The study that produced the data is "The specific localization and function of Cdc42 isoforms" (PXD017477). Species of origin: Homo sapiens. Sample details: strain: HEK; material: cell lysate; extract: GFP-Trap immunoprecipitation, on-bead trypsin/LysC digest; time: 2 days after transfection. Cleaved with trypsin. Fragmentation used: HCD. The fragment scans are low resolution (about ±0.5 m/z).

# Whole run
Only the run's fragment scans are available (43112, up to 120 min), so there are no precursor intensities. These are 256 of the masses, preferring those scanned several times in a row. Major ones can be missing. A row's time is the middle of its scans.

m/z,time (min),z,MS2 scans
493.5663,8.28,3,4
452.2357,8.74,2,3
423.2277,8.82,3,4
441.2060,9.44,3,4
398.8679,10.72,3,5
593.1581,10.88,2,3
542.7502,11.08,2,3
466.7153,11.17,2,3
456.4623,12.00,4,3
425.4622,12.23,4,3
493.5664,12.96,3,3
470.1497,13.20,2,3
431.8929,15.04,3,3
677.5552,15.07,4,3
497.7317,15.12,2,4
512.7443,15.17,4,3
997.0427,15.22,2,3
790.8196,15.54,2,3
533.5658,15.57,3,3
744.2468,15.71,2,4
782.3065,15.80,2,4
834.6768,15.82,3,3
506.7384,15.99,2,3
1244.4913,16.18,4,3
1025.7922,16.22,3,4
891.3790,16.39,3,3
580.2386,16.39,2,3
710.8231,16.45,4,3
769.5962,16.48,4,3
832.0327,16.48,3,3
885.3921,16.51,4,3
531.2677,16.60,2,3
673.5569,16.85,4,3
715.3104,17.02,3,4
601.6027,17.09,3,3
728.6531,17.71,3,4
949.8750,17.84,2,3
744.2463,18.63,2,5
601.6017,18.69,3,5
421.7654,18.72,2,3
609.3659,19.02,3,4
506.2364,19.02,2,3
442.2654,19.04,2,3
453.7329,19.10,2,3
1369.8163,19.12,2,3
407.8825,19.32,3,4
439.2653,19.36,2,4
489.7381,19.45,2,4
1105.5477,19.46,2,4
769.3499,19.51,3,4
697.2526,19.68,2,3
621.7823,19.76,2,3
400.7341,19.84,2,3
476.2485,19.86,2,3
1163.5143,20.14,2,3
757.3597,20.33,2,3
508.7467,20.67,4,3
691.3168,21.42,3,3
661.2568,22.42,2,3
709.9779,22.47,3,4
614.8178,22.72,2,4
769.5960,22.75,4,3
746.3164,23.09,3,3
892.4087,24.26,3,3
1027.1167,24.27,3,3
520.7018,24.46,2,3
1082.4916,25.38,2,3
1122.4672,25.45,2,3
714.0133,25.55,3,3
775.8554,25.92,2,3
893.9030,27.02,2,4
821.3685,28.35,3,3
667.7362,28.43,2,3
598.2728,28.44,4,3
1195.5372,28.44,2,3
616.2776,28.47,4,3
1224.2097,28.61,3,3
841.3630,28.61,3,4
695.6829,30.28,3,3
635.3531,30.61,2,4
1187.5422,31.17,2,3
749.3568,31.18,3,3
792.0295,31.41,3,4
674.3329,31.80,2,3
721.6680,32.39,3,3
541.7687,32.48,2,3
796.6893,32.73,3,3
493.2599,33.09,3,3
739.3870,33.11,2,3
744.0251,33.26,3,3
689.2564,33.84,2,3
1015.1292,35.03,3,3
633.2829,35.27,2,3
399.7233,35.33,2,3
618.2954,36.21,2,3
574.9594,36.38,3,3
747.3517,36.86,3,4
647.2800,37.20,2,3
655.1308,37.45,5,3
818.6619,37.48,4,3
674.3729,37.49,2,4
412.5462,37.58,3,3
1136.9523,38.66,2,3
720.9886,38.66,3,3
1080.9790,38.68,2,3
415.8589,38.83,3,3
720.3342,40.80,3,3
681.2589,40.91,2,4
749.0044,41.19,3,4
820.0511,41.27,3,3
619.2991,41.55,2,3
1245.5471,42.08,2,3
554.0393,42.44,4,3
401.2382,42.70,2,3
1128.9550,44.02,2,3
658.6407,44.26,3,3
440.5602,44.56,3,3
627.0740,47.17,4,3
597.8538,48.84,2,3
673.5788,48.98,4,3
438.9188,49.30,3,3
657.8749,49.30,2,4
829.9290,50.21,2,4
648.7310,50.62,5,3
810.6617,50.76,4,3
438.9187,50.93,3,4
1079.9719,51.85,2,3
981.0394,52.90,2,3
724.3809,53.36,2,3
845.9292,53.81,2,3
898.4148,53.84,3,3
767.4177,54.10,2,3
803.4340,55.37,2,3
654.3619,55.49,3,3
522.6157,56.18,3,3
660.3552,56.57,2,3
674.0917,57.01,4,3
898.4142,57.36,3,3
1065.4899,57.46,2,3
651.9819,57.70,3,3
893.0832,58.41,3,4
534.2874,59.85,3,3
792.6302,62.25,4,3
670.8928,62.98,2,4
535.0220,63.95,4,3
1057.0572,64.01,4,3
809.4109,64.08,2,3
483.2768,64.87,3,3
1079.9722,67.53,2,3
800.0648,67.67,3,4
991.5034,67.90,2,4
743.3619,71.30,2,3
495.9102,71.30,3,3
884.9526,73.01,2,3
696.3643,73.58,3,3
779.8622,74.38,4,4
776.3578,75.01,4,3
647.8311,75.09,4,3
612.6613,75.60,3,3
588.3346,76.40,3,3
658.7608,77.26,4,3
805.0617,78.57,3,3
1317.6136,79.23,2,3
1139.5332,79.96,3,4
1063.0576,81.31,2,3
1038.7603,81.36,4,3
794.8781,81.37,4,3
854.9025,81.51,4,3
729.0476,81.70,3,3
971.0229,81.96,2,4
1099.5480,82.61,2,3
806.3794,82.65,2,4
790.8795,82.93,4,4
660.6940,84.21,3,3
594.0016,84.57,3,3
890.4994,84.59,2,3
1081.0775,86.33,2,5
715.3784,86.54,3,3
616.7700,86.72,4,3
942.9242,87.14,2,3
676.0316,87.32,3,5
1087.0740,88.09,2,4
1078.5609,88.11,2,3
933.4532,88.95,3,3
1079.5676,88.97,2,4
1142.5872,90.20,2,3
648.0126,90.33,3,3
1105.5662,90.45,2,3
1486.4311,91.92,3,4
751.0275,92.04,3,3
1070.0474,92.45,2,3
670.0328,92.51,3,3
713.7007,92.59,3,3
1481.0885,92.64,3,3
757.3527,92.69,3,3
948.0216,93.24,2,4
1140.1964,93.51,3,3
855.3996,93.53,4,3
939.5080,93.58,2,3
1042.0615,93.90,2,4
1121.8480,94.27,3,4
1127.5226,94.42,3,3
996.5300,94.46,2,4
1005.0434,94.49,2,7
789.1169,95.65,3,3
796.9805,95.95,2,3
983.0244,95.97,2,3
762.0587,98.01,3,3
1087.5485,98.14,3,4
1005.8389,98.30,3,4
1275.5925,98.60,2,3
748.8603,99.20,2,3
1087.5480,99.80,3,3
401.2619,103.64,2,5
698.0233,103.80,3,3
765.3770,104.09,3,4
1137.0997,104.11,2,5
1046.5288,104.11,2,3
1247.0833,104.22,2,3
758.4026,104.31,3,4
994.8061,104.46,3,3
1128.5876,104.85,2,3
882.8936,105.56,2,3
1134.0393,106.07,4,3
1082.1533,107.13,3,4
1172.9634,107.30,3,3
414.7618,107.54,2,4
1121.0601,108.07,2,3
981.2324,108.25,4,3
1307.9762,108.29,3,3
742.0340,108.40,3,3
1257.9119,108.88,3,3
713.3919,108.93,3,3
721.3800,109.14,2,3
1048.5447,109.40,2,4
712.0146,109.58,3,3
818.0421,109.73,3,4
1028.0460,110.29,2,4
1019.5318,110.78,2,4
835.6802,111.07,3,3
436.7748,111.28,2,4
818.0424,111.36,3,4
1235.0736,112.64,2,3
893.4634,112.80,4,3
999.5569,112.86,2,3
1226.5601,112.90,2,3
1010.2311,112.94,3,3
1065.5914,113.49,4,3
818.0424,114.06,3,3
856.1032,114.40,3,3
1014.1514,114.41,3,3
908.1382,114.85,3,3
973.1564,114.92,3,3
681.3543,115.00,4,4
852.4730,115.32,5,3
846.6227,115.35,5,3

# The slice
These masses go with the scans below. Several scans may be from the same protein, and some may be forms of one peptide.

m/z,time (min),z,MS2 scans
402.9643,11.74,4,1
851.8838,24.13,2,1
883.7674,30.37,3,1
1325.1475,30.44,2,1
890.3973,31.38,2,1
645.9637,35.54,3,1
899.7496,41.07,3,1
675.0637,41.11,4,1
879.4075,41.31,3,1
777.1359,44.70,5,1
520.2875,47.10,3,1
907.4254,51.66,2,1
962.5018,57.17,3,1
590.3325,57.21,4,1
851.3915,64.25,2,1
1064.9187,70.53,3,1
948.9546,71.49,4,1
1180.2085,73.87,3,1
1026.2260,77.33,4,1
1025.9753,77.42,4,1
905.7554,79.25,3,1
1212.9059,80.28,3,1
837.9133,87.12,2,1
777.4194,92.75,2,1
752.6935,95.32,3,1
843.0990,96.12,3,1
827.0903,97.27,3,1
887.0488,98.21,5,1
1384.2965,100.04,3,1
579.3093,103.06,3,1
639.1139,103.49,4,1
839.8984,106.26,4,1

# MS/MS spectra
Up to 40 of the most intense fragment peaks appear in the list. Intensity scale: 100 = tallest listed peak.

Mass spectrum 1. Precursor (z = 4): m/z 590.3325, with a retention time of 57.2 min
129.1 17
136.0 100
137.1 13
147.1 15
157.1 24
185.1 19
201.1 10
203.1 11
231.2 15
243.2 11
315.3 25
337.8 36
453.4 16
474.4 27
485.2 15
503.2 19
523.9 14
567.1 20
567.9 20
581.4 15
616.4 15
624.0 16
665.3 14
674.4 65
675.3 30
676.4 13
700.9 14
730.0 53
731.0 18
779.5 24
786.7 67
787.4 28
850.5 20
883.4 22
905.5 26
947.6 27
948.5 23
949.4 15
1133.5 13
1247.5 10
Peptide call: TEQLRGPTPKPPGVILPMMPAK 90%
Protein: SH3 and PX domain-containing protein 2B (SH3PXD2B, A1X283)
Labelled peaks: y1 (147.1); y3 (315.3); y6 (674.4); y6 2+ (337.8); y7 (787.4); b2 (231.2); b8 (883.4); b14 2+ (730.0); b15 2+ (786.7); y1-H2O (129.1); y2-NH3 (201.1); a2 (203.1); y6 M+1 (675.3)

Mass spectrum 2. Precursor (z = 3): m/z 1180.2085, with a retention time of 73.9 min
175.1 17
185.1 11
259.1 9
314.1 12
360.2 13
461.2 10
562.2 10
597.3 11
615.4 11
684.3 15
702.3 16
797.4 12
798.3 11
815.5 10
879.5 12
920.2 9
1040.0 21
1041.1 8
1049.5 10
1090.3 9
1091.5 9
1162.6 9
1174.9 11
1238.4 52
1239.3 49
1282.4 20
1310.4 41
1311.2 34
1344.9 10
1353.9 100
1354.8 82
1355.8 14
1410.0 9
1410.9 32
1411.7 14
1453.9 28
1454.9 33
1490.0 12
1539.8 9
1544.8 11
Peptide call: TTEETASISGSPAESSCQVEHSSALAVEELGFER 90%
Protein: Ubiquitin carboxyl-terminal hydrolase MINDY-3 (MINDY3, Q9H8M7)
Labelled peaks: y1 (175.1); y7 (879.5); y9 (1049.5); y10 (1162.6); y14 (1544.8); y23 2+ (1238.4); y25 2+ (1310.4); y26 2+ (1353.9); y27 2+ (1410.0); y28 2+ (1453.9); y30 2+ (1539.8); b4 (461.2); b5 (562.2); b9 (920.2); b2-H2O (185.1); b3-H2O (314.1); b6-H2O (615.4); b7-H2O (702.3); b8-H2O (815.5)

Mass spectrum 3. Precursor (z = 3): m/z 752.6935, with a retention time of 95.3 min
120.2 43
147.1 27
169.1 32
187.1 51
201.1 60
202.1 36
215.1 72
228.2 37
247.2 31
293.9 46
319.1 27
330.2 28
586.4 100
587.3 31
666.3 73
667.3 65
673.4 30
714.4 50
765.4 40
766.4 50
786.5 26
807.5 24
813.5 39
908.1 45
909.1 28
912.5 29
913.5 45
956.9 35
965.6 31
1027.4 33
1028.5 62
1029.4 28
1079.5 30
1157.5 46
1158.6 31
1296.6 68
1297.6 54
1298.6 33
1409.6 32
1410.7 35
Peptide call: VDLNSNGFICDYELHELFK 90%
Protein: Plastin-3 (PLS3, P13797)
Labelled peaks: y1 (147.1); y2 (293.9); y5 (673.4); y6 (786.5); y10 (1296.6); y11 (1409.6); y13 2+ (807.5); y15 2+ (908.1); b2 (215.1); a2 (187.1); imm F (120.2); y10 M+1 (1297.6); y11 M+1 (1410.7)

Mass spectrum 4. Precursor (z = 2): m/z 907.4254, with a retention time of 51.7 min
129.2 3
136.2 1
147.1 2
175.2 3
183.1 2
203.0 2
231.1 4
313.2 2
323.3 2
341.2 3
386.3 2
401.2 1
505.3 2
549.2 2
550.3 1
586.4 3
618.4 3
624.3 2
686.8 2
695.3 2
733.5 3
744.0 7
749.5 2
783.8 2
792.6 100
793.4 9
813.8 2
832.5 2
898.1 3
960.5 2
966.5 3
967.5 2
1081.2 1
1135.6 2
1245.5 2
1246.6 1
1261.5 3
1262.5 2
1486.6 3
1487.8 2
Peptide call: TEPPQGEDQVDICNLR 90%
Protein: SH3 and PX domain-containing protein 2B (SH3PXD2B, A1X283)
Labelled peaks: y1 (175.2); y4 (505.3); y5 (618.4); y6 (733.5); y7 (832.5); y8 (960.5); y11 (1261.5); y13 (1486.6); y13 2+ (744.0); y14 2+ (792.6); b2 (231.1); a2 (203.0); y11 M+1 (1262.5); y13 M+1 (1487.8)

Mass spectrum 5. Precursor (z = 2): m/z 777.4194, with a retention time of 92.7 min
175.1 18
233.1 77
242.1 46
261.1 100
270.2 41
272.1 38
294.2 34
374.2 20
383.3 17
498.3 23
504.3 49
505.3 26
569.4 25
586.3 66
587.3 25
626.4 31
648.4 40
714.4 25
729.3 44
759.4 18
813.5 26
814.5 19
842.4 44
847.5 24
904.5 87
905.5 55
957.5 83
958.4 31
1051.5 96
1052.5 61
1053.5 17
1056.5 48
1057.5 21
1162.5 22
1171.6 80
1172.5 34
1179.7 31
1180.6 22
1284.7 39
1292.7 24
Peptide call: VGILDVDLCGPSIPR 90%
Protein: Cytosolic Fe-S cluster assembly factor NUBP2 (NUBP2, Q9Y5Y2)
Labelled peaks: y1 (175.1); y2 (272.1); y5 (569.4); y6 (626.4); y7 (729.3); y8 (842.4); y9 (957.5); y10 (1056.5); y11 (1171.6); y11 2+ (586.3); y12 (1284.7); b3 (270.2); b4 (383.3); b5 (498.3); a3 (242.1); y9 M+1 (958.4); y10 M+1 (1057.5); y11 M+1 (1172.5)

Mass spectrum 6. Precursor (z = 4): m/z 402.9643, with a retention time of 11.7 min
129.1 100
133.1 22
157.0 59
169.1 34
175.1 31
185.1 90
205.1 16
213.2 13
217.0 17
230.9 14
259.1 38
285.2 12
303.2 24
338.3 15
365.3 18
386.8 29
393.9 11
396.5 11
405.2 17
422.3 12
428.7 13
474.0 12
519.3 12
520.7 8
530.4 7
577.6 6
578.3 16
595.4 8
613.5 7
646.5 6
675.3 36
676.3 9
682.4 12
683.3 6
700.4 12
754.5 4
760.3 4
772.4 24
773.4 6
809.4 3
Peptide call: RAHTFSHPPSSTKR 99%
Protein: TBC1 domain family member 4 (TBC1D4, O60343)
Labelled peaks: y1 (175.1); y2 (303.2); y5 (578.3); y6 (675.3); y6 2+ (338.3); y7 (772.4); y7 2+ (386.8); b3 (365.3); b5 (613.5); b6 (700.4); y2-H2O (285.2); y7-H2O (754.5); b5-H2O (595.4); a1 (129.1); a7 (809.4); b6-H2O or y12-H2O 2+ (682.4); y6 M+1 (676.3); y7 M+1 (773.4)

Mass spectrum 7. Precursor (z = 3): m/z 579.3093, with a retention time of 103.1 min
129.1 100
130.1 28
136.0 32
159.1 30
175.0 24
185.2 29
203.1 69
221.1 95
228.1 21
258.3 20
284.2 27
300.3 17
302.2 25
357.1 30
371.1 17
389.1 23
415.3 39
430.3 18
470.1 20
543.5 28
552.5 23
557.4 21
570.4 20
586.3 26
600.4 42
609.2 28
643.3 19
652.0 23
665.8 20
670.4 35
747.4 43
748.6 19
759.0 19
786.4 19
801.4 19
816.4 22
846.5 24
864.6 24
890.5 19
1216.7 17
Peptide call: KTDIAAFVKEILGEDS 99%
Protein: Dual specificity mitogen-activated protein kinase kinase 3 (MAP2K3, P46734)
Labelled peaks: y2 (221.1); y8 (890.5); b6 (600.4); b7 (747.4); b8 (846.5); b10 2+ (552.5); b11 (1216.7); b11 2+ (609.2); b12 2+ (665.8); b15 2+ (816.4); y2-H2O (203.1); y4-H2O (389.1); b10-H2O 2+ (543.5); a4 (430.3); b7 M+1 (748.6)

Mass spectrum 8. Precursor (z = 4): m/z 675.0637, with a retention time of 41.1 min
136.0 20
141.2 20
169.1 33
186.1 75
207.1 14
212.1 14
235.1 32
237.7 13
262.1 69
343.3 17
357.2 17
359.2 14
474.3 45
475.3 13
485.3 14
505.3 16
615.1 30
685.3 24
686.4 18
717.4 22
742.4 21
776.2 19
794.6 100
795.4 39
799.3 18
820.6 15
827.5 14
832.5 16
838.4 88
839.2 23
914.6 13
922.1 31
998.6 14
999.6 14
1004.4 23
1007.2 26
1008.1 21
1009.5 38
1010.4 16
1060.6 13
Peptide call: ANMGVSREDVTFEDHPLNPNPDSR 90%
Protein: TBC1 domain family member 13 (TBC1D13, Q9NVG8)
Labelled peaks: y2 (262.1); y4 (474.3); y6 (685.3); y6 2+ (343.3); y7 (799.3); y9 (1009.5); y9 2+ (505.3); y21 3+ (794.6); y22 3+ (838.4); b2 (186.1); b14 2+ (776.2); b18 2+ (1007.2); y18-H2O 2+ (1060.6); b2-NH3 (169.1); b4-NH3 (357.2); b8-H2O (827.5); y19 3+ or b20 3+ (742.4); y4 M+1 (475.3); y9 M+1 (1010.4)

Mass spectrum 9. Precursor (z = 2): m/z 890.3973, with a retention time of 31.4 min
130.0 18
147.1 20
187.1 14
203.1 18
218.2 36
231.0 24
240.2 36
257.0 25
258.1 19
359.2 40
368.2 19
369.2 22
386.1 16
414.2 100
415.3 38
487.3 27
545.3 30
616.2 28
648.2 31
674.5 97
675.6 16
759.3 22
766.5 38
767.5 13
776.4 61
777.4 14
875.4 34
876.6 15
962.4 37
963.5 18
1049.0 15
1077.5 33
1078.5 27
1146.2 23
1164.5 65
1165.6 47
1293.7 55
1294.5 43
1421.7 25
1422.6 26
Peptide call: TEQQESDSVQCMPVAK 90%
Protein: Nucleus accumbens-associated protein 1 (NACC1, Q96RE7)
Labelled peaks: y1 (147.1); y2 (218.2); y4 (414.2); y5 (545.3); y6 (648.2); y7 (776.4); y8 (875.4); y9 (962.4); y10 (1077.5); y11 (1164.5); y12 (1293.7); y13 (1421.7); b2 (231.0); b3 (359.2); b4 (487.3); b5 (616.2); y1-NH3 (130.0); y7-NH3 (759.3); y14-H2O 2+ (766.5); a2 (203.1); y4 M+1 (415.3); y7 M+1 (777.4); y8 M+1 (876.6); y9 M+1 (963.5); y10 M+1 (1078.5); y11 M+1 (1165.6); y12 M+1 (1294.5); y13 M+1 (1422.6)

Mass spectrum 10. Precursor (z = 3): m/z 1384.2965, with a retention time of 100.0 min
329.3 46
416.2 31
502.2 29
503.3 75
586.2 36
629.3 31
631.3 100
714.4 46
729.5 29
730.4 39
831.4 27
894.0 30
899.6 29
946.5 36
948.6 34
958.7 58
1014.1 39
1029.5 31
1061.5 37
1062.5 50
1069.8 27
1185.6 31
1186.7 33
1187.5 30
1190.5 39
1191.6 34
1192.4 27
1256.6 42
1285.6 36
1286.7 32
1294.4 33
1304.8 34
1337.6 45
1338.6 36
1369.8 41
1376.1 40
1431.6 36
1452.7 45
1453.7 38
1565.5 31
Peptide call: LDGKLDQEGDDVQTAAEEVLADGDTLDFEDDTVQSSGPR 90%
Protein: Leucine-rich repeat flightless-interacting protein 1 (LRRFIP1, Q32MZ4)
Labelled peaks: y3 (329.3); y4 (416.2); y5 (503.3); y6 (631.3); y7 (730.4); y8 (831.4); y9 (946.5); y10 (1061.5); y11 (1190.5); y12 (1337.6); y13 (1452.7); y20 2+ (1069.8); y26 2+ (1369.8); b8 (899.6); b11 (1186.7); b12 (1285.6); b23 2+ (1185.6); b11 M+1 (1187.5); y11 M+1 (1191.6); b12 M+1 (1286.7); y12 M+1 (1338.6); y13 M+1 (1453.7)

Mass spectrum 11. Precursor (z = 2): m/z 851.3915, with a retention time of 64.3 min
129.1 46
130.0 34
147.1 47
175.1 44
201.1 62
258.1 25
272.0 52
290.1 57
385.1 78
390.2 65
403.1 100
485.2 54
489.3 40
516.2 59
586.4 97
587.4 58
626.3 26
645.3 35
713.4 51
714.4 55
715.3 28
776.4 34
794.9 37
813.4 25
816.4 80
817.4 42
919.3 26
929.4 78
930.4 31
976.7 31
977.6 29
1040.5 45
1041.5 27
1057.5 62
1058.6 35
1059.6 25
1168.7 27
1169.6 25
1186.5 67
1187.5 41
Peptide call: [+42.0106]-ASSDLEQLCSHVNEK 90%
Protein: SKA complex subunit 1 (SKA1, Q96BD8)
Labelled peaks: y1 (147.1); y3 (390.2); y4 (489.3); y5 (626.3); y6 (713.4); y7 (816.4); y8 (929.4); y9 (1057.5); y10 (1186.5); y14 2+ (794.9); b2 (201.1); b4 (403.1); b5 (516.2); b6 (645.3); y1-H2O (129.1); y2-H2O (258.1); y10-H2O (1168.7); b4-H2O (385.1); y7 M+1 (817.4); y8 M+1 (930.4); y9 M+1 (1058.6); y10 M+1 (1187.5)

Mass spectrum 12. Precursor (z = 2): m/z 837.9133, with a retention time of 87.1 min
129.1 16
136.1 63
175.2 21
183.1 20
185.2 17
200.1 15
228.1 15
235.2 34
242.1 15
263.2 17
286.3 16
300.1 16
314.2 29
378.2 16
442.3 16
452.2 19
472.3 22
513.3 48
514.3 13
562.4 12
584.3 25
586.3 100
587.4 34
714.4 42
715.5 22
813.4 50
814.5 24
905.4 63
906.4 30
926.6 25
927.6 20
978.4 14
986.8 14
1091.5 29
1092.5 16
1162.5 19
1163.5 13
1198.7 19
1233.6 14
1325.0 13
Peptide call: [+42.0106]-SAIQAAWPSGTECIAK 90%
Protein: Tyrosine-protein kinase CSK (CSK, P41240)
Labelled peaks: y9 (905.4); y10 (1091.5); y11 (1162.5); y12 (1233.6); b3 (314.2); b4 (442.3); b5 (513.3); b6 (584.3); y1-H2O (129.1); y2-H2O (200.1); b2-H2O (183.1); a3 (286.3); b5 M+1 (514.3); y9 M+1 (906.4); y10 M+1 (1092.5); y11 M+1 (1163.5)

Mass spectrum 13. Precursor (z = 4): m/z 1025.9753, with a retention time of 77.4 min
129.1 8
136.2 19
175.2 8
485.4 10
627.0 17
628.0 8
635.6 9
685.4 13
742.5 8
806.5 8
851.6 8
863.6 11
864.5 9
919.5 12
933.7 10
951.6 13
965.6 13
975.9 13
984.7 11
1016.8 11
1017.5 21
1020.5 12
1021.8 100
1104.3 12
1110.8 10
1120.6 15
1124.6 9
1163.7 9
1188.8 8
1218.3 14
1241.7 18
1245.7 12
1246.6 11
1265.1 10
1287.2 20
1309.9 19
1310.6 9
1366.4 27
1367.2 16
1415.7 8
Peptide call: QLHAYEVEYHVLQDELQESSYSCEDSETLEKLER at M+1 90%
Protein: TBC1 domain family member 4 (TBC1D4, O60343)
Labelled peaks: y1 (175.2); y8 (1017.5); y14 2+ (851.6); y21 2+ (1245.7); y22 2+ (1309.9); y23 2+ (1366.4); y24 2+ (1415.7); y28 3+ (1120.6); y32 3+ (1287.2); b11 2+ (685.4); b14 2+ (863.6); b16 2+ (984.7); y9 or b18-H2O 2+ (1104.3); imm Y (136.2)

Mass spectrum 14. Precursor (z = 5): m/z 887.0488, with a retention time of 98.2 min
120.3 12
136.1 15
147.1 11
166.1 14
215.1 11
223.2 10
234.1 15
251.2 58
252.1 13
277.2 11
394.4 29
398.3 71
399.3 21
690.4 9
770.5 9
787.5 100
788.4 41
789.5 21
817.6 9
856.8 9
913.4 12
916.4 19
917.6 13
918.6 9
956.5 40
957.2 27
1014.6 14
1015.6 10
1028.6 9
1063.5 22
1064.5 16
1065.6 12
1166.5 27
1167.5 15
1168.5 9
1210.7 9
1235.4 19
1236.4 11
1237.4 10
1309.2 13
Peptide call: IHFPLATYAPVISAEKAYHEQLSVAEITNACFEPANQMVK 90%
Protein: Tubulin alpha-1B chain (TUBA1B, P68363) (or a close relative)
Labelled peaks: y1 (147.1); y6 (690.4); y7 (787.5); y7 2+ (394.4); y8 (916.4); y9 (1063.5); y10 (1166.5); b2 (251.2); b3 (398.3); b9 (1014.6); b11 (1210.7); b23 3+ (856.8); b25 3+ (913.4); b26 3+ (956.5); y7-NH3 (770.5); a2 (223.2); imm Y (136.1); b3 M+1 (399.3); y7 M+1 (788.4); y8 M+1 (917.6); b9 M+1 (1015.6); y9 M+1 (1064.5); y10 M+1 (1167.5)

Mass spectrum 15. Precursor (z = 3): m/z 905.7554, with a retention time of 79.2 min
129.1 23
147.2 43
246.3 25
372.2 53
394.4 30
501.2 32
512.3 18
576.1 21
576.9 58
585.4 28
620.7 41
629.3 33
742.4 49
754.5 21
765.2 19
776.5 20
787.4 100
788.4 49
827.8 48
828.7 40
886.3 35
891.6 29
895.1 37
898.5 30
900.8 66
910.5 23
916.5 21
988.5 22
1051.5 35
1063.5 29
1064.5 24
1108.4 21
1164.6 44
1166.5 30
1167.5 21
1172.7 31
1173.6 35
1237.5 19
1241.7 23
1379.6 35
Peptide call: AYHEQLSVAEITNACFEPANQMVK, carrying a sodium ion in place of a proton (+21.982 Da) at an undetermined site 40%
Protein: Tubulin alpha-1B chain (TUBA1B, P68363) (or a close relative), if the peptide is right
Labelled peaks: y1 (147.2); y2 (246.3); y7 (787.4); y7 2+ (394.4); y8 (916.5); y9 (1063.5); y10 (1166.5); y11 (1237.5); y20 2+ (1108.4); y21 2+ (1172.7); y22 3+ (827.8); b3 (372.2); b4 (501.2); b5 (629.3); b6 (742.4); b10 2+ (576.1); b16 2+ (900.8); y1-H2O (129.1); y8-H2O (898.5); b8-H2O (910.5); b16-H2O 2+ (891.6); y7 M+1 (788.4); y9 M+1 (1064.5); y10 M+1 (1167.5)

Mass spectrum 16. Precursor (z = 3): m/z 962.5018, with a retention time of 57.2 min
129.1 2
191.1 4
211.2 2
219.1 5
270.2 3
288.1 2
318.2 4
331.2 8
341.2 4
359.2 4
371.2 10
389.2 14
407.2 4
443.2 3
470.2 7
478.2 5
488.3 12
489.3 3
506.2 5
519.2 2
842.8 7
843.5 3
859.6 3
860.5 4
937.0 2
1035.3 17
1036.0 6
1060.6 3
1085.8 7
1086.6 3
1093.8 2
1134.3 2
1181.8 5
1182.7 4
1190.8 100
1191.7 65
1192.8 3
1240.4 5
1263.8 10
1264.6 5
Peptide call: AFSTVPLTPVPRPSDSVSSTPAATSTPSK 90%
Protein: Cip1-interacting zinc finger protein (CIZ1, Q9ULV3)
Labelled peaks: y3 (331.2); y5 (519.2); y9 (859.6); y19 2+ (937.0); y21 2+ (1035.3); y22 2+ (1085.8); y24 2+ (1190.8); y25 2+ (1240.4); b2 (219.1); b4 (407.2); b5 (506.2); y1-H2O (129.1); y24-H2O 2+ (1181.8); b3-H2O (288.1); b4-H2O (389.2); b5-H2O (488.3); a2 (191.1); b5-H2O M+1 (489.3)

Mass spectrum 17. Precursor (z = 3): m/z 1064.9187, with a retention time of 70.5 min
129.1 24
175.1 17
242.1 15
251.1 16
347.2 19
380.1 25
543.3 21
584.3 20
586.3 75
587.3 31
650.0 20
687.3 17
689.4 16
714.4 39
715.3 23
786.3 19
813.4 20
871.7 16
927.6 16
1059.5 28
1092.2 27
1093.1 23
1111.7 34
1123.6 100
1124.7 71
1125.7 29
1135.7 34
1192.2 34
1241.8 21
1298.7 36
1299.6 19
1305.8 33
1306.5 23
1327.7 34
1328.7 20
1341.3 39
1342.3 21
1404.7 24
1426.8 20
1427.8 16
Peptide call: SVLTPLRGDVASCNTQVAEKPVLTAVPGITR 60%
Protein: Zinc finger CCCH domain-containing protein 11A (ZC3H11A, O75152), if the peptide is right
Labelled peaks: y1 (175.1); y5 (543.3); y9 (927.6); y11 (1123.6); b17 2+ (871.7); y11 M+1 (1124.7)

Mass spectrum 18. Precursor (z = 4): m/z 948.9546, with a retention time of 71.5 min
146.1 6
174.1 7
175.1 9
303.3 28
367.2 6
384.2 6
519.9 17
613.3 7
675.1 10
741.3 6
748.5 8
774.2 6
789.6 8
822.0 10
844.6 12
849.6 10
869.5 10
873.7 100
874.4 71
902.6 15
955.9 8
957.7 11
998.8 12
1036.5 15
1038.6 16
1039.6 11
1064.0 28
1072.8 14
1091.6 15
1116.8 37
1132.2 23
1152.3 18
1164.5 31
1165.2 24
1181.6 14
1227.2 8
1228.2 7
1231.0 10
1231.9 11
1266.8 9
Peptide call: [+42.0106]-MEPPSCIQDEPFPHPLEPEPGVSAQPGPGKPSDKR 90%
Protein: TBC1 domain family member 4 (TBC1D4, O60343)
Labelled peaks: y1 (175.1); y2 (303.3); y10 (1038.6); y10 2+ (519.9); y15 2+ (741.3); y16 2+ (789.6); y18 2+ (902.6); y27 3+ (955.9); y28 3+ (998.8); y29 3+ (1036.5); b1 (174.1); b15 2+ (874.4); a1 (146.1); y33 3+ or b33 3+ (1164.5); y10 M+1 (1039.6)

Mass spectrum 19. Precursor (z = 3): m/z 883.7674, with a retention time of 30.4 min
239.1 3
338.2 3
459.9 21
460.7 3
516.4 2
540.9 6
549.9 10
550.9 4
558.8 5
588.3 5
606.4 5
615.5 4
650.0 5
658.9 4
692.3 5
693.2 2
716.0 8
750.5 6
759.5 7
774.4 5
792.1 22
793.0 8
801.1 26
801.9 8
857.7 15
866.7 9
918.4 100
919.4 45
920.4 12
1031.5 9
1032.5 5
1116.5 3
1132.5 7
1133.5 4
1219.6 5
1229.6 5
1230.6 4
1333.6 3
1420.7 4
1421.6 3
Peptide call: THVHIGEGPSTISNSTIPENATSSGR 90%
Protein: TBC1 domain family member 4 (TBC1D4, O60343)
Labelled peaks: y7 (692.3); y9 (918.4); y9 2+ (459.9); y10 (1031.5); y10 2+ (516.4); y11 (1132.5); y12 (1219.6); y13 (1333.6); y14 (1420.7); b2 (239.1); b3 (338.2); b5 (588.3); b7 (774.4); b11 (1116.5); b11 2+ (558.8); b12 (1229.6); b12 2+ (615.5); b14 2+ (716.0); b15 2+ (759.5); b17 2+ (866.7); b11-H2O 2+ (549.9); b13-H2O 2+ (650.0); b15-H2O 2+ (750.5); b17-H2O 2+ (857.7); b16-H2O 2+ or b24-H2O 3+ (801.1); y7 M+1 (693.2); y9 M+1 (919.4); y10 M+1 (1032.5); y11 M+1 (1133.5); b12 M+1 (1230.6); y14 M+1 (1421.6)

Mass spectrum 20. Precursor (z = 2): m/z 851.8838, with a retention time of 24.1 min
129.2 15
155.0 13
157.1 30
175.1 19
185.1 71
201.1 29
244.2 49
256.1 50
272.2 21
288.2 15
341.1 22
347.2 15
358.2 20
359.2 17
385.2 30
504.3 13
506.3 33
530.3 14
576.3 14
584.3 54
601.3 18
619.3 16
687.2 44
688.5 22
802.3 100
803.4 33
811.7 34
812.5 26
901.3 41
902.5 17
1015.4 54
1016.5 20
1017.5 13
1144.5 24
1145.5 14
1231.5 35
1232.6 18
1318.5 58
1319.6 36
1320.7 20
Peptide call: IAAESSENVDCPENPK 90%
Protein: Leucine-rich repeat flightless-interacting protein 1 (LRRFIP1, Q32MZ4)
Labelled peaks: y2 (244.2); y3 (358.2); y5 (584.3); y6 (687.2); y8 (901.3); y9 (1015.4); y10 (1144.5); y11 (1231.5); y12 (1318.5); b2 (185.1); b3 (256.1); b4 (385.2); b10 (1016.5); y1-H2O (129.2); y3-NH3 (341.1); a2 (157.1); y7 or b8 (802.3); y8 M+1 (902.5); b10 M+1 (1017.5); y10 M+1 (1145.5); y11 M+1 (1232.6); y12 M+1 (1319.6)

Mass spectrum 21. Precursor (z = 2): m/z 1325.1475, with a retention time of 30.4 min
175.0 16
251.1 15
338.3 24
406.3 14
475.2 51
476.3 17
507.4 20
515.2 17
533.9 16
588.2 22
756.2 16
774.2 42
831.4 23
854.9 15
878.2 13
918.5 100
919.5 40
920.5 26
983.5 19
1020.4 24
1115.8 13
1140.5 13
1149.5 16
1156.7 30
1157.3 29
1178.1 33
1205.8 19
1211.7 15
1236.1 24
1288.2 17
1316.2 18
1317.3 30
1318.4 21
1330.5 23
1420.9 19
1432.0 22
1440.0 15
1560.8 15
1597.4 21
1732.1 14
The same neutral mass as scan 19, in a different charge state and at about the same time. Shared peaks include that scan's b3, b5, b7, y9 and y14.
Peptide call: THVHIGEGPSTISNSTIPENATSSGR 90%
Protein: TBC1 domain family member 4 (TBC1D4, O60343)
Labelled peaks: y1 (175.0); y4 (406.3); y5 (507.4); y9 (918.5); y14 (1420.9); y23 2+ (1156.7); b3 (338.3); b4 (475.2); b5 (588.2); b7 (774.2); b8 (831.4); b17 (1732.1); b7-H2O (756.2); b12-H2O (1211.7); precursor-H2O 2+ (1316.2); b4 M+1 (476.3); y9 M+1 (919.5)

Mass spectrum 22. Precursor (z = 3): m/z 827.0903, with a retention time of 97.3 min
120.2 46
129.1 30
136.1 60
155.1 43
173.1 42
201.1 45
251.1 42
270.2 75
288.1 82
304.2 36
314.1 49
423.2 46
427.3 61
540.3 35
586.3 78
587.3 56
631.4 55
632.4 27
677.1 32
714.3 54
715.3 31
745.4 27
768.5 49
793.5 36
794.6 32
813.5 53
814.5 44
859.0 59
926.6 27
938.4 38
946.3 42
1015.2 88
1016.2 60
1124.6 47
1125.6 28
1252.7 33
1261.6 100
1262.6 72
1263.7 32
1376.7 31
Peptide call: ATDYPCLLILDPQNEFETLRK 90%
Protein: TBC1 domain family member 13 (TBC1D13, Q9NVG8)
Labelled peaks: y6 (793.5); y10 (1261.6); y10 2+ (631.4); y11 (1376.7); y12 2+ (745.4); y17 2+ (1015.2); y17 3+ (677.1); b2 (173.1); b3 (288.1); y1-H2O (129.1); b2-H2O (155.1); imm F (120.2); imm Y (136.1); y10 M+1 (1262.6)

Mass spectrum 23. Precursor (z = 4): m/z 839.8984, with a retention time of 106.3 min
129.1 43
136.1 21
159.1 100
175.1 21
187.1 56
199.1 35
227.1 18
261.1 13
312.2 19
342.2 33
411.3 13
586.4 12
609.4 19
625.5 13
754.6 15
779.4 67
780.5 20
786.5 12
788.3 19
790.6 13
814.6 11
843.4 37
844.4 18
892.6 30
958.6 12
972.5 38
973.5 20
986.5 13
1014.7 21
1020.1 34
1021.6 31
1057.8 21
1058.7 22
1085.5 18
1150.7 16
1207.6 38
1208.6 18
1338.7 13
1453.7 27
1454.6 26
Peptide call: SVLGGD[-18.0106]CLLKFSLDVCEAM[+15.9949]EYLEGNNFVHR 15% or SVLGGDCLLKFS[-18.0106]LDVCEAM[+15.9949]EYLEGNNFVHR 10% or SVLGGDCLLKFSLD[-18.0106]VCEAM[+15.9949]EYLEGNNFVHR 5%
Protein: Tyrosine-protein kinase CSK (CSK, P41240), if the peptide is right
Labelled peaks for the leading candidate: y1 (175.1); y2 (312.2); y3 (411.3); y6 (786.5); y7 (843.4); y8 (972.5); y9 (1085.5); y17 2+ (1021.6); y27 3+ (1020.1); y28 3+ (1057.8); b2 (187.1); a2 (159.1); imm Y (136.1); y7 M+1 (844.4); y8 M+1 (973.5)

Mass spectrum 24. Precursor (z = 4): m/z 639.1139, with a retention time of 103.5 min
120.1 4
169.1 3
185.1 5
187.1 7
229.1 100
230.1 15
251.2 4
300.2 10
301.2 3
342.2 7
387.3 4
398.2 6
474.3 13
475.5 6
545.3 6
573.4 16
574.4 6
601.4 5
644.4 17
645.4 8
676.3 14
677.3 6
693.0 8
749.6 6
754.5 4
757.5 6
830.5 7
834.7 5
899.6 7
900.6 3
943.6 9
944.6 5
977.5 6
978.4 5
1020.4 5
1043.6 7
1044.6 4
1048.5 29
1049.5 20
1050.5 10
Peptide call: KVLDKNMTIPEDILGEIAVSIVR 99%
Protein: Dual specificity mitogen-activated protein kinase kinase 3 (MAP2K3, P46734)
Labelled peaks: y3 (387.3); y4 (474.3); y5 (573.4); y6 (644.4); y7 (757.5); y9 (943.6); b4 2+ (229.1); b9 (1043.6); b12 2+ (693.0); b13 2+ (749.6); b15 2+ (834.7); y5 M+1 (574.4); y6 M+1 (645.4); y9 M+1 (944.6); b9 M+1 (1044.6)

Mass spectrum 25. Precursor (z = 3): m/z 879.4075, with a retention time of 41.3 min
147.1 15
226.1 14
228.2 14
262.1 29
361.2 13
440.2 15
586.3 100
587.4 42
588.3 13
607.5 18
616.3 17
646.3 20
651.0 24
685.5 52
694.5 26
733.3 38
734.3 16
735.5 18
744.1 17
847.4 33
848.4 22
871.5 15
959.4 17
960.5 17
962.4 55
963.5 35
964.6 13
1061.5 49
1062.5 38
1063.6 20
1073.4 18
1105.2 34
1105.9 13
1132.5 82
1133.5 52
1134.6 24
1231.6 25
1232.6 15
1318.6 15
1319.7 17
Peptide call: SSAEDRSPENTGSSVAVDNFPQVDK 99%
Protein: Coiled-coil domain-containing protein 186 (CCDC186, Q7Z3E2)
Labelled peaks: y1 (147.1); y2 (262.1); y3 (361.2); y5 (586.3); y7 (847.4); y8 (962.4); y9 (1061.5); y10 (1132.5); y11 (1231.6); b6 (646.3); b9 (959.4); b10 (1073.4); b3-H2O (228.2); b15-H2O 2+ (744.1); b12 2+ or y11 2+ (616.3); b13-H2O 2+ or y12-H2O 2+ (651.0); b14-H2O 2+ or y13-H2O 2+ (694.5); b7 or y6 (733.3); y12 or b13 (1318.6); y5 M+1 (587.4); y7 M+1 (848.4); y8 M+1 (963.5); y9 M+1 (1062.5); y10 M+1 (1133.5); y11 M+1 (1232.6)

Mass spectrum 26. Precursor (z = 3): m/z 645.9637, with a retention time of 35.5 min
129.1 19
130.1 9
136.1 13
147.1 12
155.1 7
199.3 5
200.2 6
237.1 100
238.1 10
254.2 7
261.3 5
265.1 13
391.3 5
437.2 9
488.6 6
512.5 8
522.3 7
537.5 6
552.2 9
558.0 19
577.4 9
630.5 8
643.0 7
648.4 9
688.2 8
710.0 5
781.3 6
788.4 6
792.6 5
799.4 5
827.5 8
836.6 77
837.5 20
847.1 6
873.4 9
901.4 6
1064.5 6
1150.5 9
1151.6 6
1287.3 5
Peptide call: TYPGVMHSSCPQEMAAVK 90%
Protein: Acyl-protein thioesterase 2 (LYPLA2, O95372)
Labelled peaks: y1 (147.1); y6 (648.4); y8 (873.4); y11 (1150.5); y13 2+ (710.0); y16 2+ (836.6); y16 3+ (558.0); b2 (265.1); y1-H2O (129.1); y16-H2O 2+ (827.5); a2 (237.1); b8 2+ or y8 2+ (437.2); y16-H2O 3+ or y16-NH3 3+ (552.2); imm Y (136.1); y11 M+1 (1151.6)

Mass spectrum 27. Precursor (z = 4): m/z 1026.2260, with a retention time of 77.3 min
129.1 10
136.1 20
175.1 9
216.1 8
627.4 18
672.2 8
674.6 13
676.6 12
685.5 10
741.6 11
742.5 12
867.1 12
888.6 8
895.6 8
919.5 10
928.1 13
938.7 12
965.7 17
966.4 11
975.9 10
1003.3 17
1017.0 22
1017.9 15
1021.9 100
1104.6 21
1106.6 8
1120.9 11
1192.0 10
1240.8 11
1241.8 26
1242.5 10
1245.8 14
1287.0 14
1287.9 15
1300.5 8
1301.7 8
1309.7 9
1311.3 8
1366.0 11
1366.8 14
Peptide call: QLHAYEVEYHVLQDELQESSYSCEDSETLEKLER at M+2 90%
Protein: TBC1 domain family member 4 (TBC1D4, O60343)
Labelled peaks: y1 (175.1); y5 (674.6); y7 (888.6); y17 2+ (1003.3); y21 2+ (1245.8); b6 (742.5); b11 2+ (685.5); b15 2+ (928.1); y22-H2O 2+ (1300.5); y22 2+ or b33 3+ (1309.7); imm Y (136.1)

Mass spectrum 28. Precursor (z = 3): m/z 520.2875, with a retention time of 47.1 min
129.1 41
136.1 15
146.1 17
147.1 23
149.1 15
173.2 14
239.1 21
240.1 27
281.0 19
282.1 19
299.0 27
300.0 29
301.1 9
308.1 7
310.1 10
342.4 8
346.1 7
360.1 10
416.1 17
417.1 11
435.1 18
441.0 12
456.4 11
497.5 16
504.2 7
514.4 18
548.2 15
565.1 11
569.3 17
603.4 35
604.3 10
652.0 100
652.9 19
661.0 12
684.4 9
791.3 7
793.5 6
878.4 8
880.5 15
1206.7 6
Peptide call: QQPPDISYKELLK 99%
Protein: TBC1 domain family member 4 (TBC1D4, O60343)
Labelled peaks: y1 (147.1); y6 (793.5); y7 (880.5); y7 2+ (441.0); y8 2+ (497.5); y10 2+ (603.4); y11 2+ (652.0); y11 3+ (435.1); y1-H2O (129.1); b2-H2O (239.1); b2-NH3 (240.1); b5-H2O (548.2); b8-H2O 2+ (456.4); precursor-H2O 3+ (514.4); imm Y (136.1)

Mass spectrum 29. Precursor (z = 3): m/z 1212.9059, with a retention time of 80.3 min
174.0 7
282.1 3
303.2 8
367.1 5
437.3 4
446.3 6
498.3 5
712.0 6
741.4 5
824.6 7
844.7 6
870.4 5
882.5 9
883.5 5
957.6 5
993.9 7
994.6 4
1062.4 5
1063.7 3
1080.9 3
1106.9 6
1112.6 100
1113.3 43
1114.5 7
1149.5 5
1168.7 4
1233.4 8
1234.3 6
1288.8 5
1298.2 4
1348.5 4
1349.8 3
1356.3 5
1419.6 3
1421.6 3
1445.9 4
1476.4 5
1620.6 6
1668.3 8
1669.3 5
Against scan 18, the neutral mass is about 156.09 Da lighter. Shared peaks include scan 18's b1. Shifted by that mass, divided by the ion's charge: scan 18's y10 to 882.5 (y9 here), y18 2+ to 824.6 (y17 2+ here).
Peptide call: [+42.0106]-MEPPSCIQDEPFPHPLEPEPGVSAQPGPGKPSDK 90%
Protein: TBC1 domain family member 4 (TBC1D4, O60343)
Labelled peaks: y4 (446.3); y9 (882.5); y12 (1168.7); y15 (1421.6); y17 2+ (824.6); y22 3+ (741.4); y24 2+ (1233.4); y27 2+ (1419.6); y32 3+ (1112.6); b1 (174.0); b2 (303.2); y25-H2O 2+ (1288.8); y9 M+1 (883.5)

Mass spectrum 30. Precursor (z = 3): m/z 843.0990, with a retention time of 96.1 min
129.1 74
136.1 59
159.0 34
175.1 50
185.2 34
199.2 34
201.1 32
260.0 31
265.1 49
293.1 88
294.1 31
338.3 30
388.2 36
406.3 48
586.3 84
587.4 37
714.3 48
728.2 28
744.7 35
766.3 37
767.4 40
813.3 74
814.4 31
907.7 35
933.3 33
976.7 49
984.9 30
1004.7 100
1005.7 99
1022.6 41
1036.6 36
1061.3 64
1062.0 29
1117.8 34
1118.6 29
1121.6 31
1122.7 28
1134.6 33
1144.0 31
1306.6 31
Peptide call: EYLLGSTAEEKAIVQQWLEYR at M+1 65% or EYLLGSTAEEKAIVQ[Deamidated]QWLEYR 5%
Protein: Eukaryotic translation elongation factor 1 epsilon-1 (EEF1E1, O43324), if the peptide is right
Labelled peaks for the leading candidate: y1 (175.1); y2 (338.3); y5 (766.3); y7 (1022.6); y8 (1121.6); y17 2+ (1004.7); y18 2+ (1061.3); y19 2+ (1117.8); b2 (293.1); b3 (406.3); b3-H2O (388.2); a2 (265.1); imm Y (136.1); imm W (159.0)

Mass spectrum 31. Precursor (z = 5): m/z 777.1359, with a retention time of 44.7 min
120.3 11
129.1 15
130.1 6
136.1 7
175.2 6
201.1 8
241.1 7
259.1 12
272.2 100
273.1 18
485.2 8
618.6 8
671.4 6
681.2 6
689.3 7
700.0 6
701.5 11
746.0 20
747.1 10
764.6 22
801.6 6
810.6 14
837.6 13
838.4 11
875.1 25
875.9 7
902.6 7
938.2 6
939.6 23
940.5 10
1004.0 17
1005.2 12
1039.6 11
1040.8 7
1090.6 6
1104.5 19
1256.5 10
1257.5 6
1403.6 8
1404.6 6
Peptide call: KSSVMRENENGEEEEEEAEFGEEDLFHQQGDPR at M+1 85%
Protein: Lamin-B2 (LMNB2, Q03252)
Labelled peaks: y1 (175.2); y2 (272.2); y13 2+ (764.6); y16 2+ (938.2); b6 (689.3); b12 2+ (681.2); b13 2+ (746.0); b14 2+ (810.6); b15 2+ (875.1); b16 2+ (939.6); b17 2+ (1004.0); b18 2+ (1039.6); y7 or y14 2+ (837.6); imm F (120.3)

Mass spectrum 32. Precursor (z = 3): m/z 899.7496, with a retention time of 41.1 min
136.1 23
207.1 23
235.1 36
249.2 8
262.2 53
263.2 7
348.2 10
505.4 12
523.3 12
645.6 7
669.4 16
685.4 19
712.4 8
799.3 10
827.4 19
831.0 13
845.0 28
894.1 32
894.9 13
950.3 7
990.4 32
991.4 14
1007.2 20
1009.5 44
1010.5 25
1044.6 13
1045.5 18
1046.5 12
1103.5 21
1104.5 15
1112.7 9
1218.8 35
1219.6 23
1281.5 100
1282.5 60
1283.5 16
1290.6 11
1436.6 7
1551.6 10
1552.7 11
Same neutral mass as scan 8, in a different charge state and at about the same time. Recurring here: scan 8's b18 2+, y2, y6, y7, y9 and y9 2+.
Peptide call: ANMGVSREDVTFEDHPLNPNPDSR 90%
Protein: TBC1 domain family member 13 (TBC1D13, Q9NVG8)
Labelled peaks: y2 (262.2); y6 (685.4); y7 (799.3); y9 (1009.5); y9 2+ (505.4); b13 (1436.6); b14 (1551.6); b15 2+ (845.0); b17 2+ (950.3); b18 2+ (1007.2); b20 2+ (1112.7); b22 2+ (1218.8); b8-H2O (827.4); b12-NH3 (1290.6); b12-H2O 2+ (645.6); b20-H2O 2+ (1103.5); y9 M+1 (1010.5); b14 M+1 (1552.7)

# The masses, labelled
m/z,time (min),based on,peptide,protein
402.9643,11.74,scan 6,RAHTFSHPPSSTKR,TBC1D4
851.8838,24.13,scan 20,IAAESSENVDCPENPK,LRRFIP1
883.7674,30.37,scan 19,THVHIGEGPSTISNSTIPENATSSGR,TBC1D4
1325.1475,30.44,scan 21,THVHIGEGPSTISNSTIPENATSSGR,TBC1D4
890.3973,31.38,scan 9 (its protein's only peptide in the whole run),TEQQESDSVQCMPVAK,NACC1 (rests on one peptide)
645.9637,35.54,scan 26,TYPGVMHSSCPQEMAAVK,LYPLA2
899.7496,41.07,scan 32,ANMGVSREDVTFEDHPLNPNPDSR,TBC1D13
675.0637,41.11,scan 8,ANMGVSREDVTFEDHPLNPNPDSR,TBC1D13
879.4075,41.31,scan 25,SSAEDRSPENTGSSVAVDNFPQVDK,CCDC186
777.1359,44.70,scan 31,KSSVMRENENGEEEEEEAEFGEEDLFHQQGDPR at M+1,LMNB2
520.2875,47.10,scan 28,QQPPDISYKELLK,TBC1D4
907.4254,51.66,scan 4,TEPPQGEDQVDICNLR,SH3PXD2B
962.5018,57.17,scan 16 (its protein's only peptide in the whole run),AFSTVPLTPVPRPSDSVSSTPAATSTPSK,CIZ1 (rests on one peptide)
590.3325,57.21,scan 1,TEQLRGPTPKPPGVILPMMPAK,SH3PXD2B
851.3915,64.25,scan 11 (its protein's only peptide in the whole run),[+42.0106]-ASSDLEQLCSHVNEK,SKA1 (rests on one peptide)
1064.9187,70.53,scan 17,SVLTPLRGDVASCNTQVAEKPVLTAVPGITR (uncertain),"ZC3H11A, if the peptide is right"
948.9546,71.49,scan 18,[+42.0106]-MEPPSCIQDEPFPHPLEPEPGVSAQPGPGKPSDKR,TBC1D4
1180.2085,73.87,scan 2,TTEETASISGSPAESSCQVEHSSALAVEELGFER,MINDY3
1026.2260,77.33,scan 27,QLHAYEVEYHVLQDELQESSYSCEDSETLEKLER at M+2,TBC1D4
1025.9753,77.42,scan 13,QLHAYEVEYHVLQDELQESSYSCEDSETLEKLER at M+1,TBC1D4
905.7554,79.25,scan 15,AYHEQLSVAEITNACFEPANQMVK with a sodium ion in place of a proton (+21.982 Da) (unlocalised) (only a guess),"TUBA1B (or a close relative), if the peptide is right"
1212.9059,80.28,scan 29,[+42.0106]-MEPPSCIQDEPFPHPLEPEPGVSAQPGPGKPSDK,TBC1D4
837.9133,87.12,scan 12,[+42.0106]-SAIQAAWPSGTECIAK,CSK
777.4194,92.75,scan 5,VGILDVDLCGPSIPR,NUBP2
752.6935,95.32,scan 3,VDLNSNGFICDYELHELFK,PLS3
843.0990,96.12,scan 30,EYLLGSTAEEKAIVQQWLEYR at M+1 (uncertain),"EEF1E1, if the peptide is right"
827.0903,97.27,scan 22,ATDYPCLLILDPQNEFETLRK,TBC1D13
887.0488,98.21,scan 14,IHFPLATYAPVISAEKAYHEQLSVAEITNACFEPANQMVK,TUBA1B (or a close relative)
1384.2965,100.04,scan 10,LDGKLDQEGDDVQTAAEEVLADGDTLDFEDDTVQSSGPR,LRRFIP1
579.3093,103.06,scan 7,KTDIAAFVKEILGEDS,MAP2K3
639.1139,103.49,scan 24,KVLDKNMTIPEDILGEIAVSIVR,MAP2K3
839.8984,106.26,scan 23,SVLGGD[-18.0106]CLLKFSLDVCEAM[+15.9949]EYLEGNNFVHR (only a guess),"CSK, if the peptide is right"

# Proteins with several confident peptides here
- Scans 1 and 4: 2 peptides of SH3 and PX domain-containing protein 2B (SH3PXD2B, A1X283). These scans cover residues 546-567 and 652-667 of its 911 residues.
- Scans 6, 13, 18, 19, 21, 27, 28 and 29: 6 peptides of TBC1 domain family member 4 (TBC1D4, O60343). These scans cover residues 1-35, 528-553, 639-652, 945-957 and 1171-1204 of its 1298 residues.
- Scans 7 and 24: 2 peptides of Dual specificity mitogen-activated protein kinase kinase 3 (MAP2K3, P46734). These scans cover residues 153-175 and 332-347 of its 347 residues.
- Scans 8, 22 and 32: 2 peptides of TBC1 domain family member 13 (TBC1D13, Q9NVG8). These scans cover residues 86-109 and 140-160 of its 400 residues.
- Scans 10 and 20: 2 peptides of Leucine-rich repeat flightless-interacting protein 1 (LRRFIP1, Q32MZ4). These scans cover residues 634-649 and 652-690 of its 808 residues.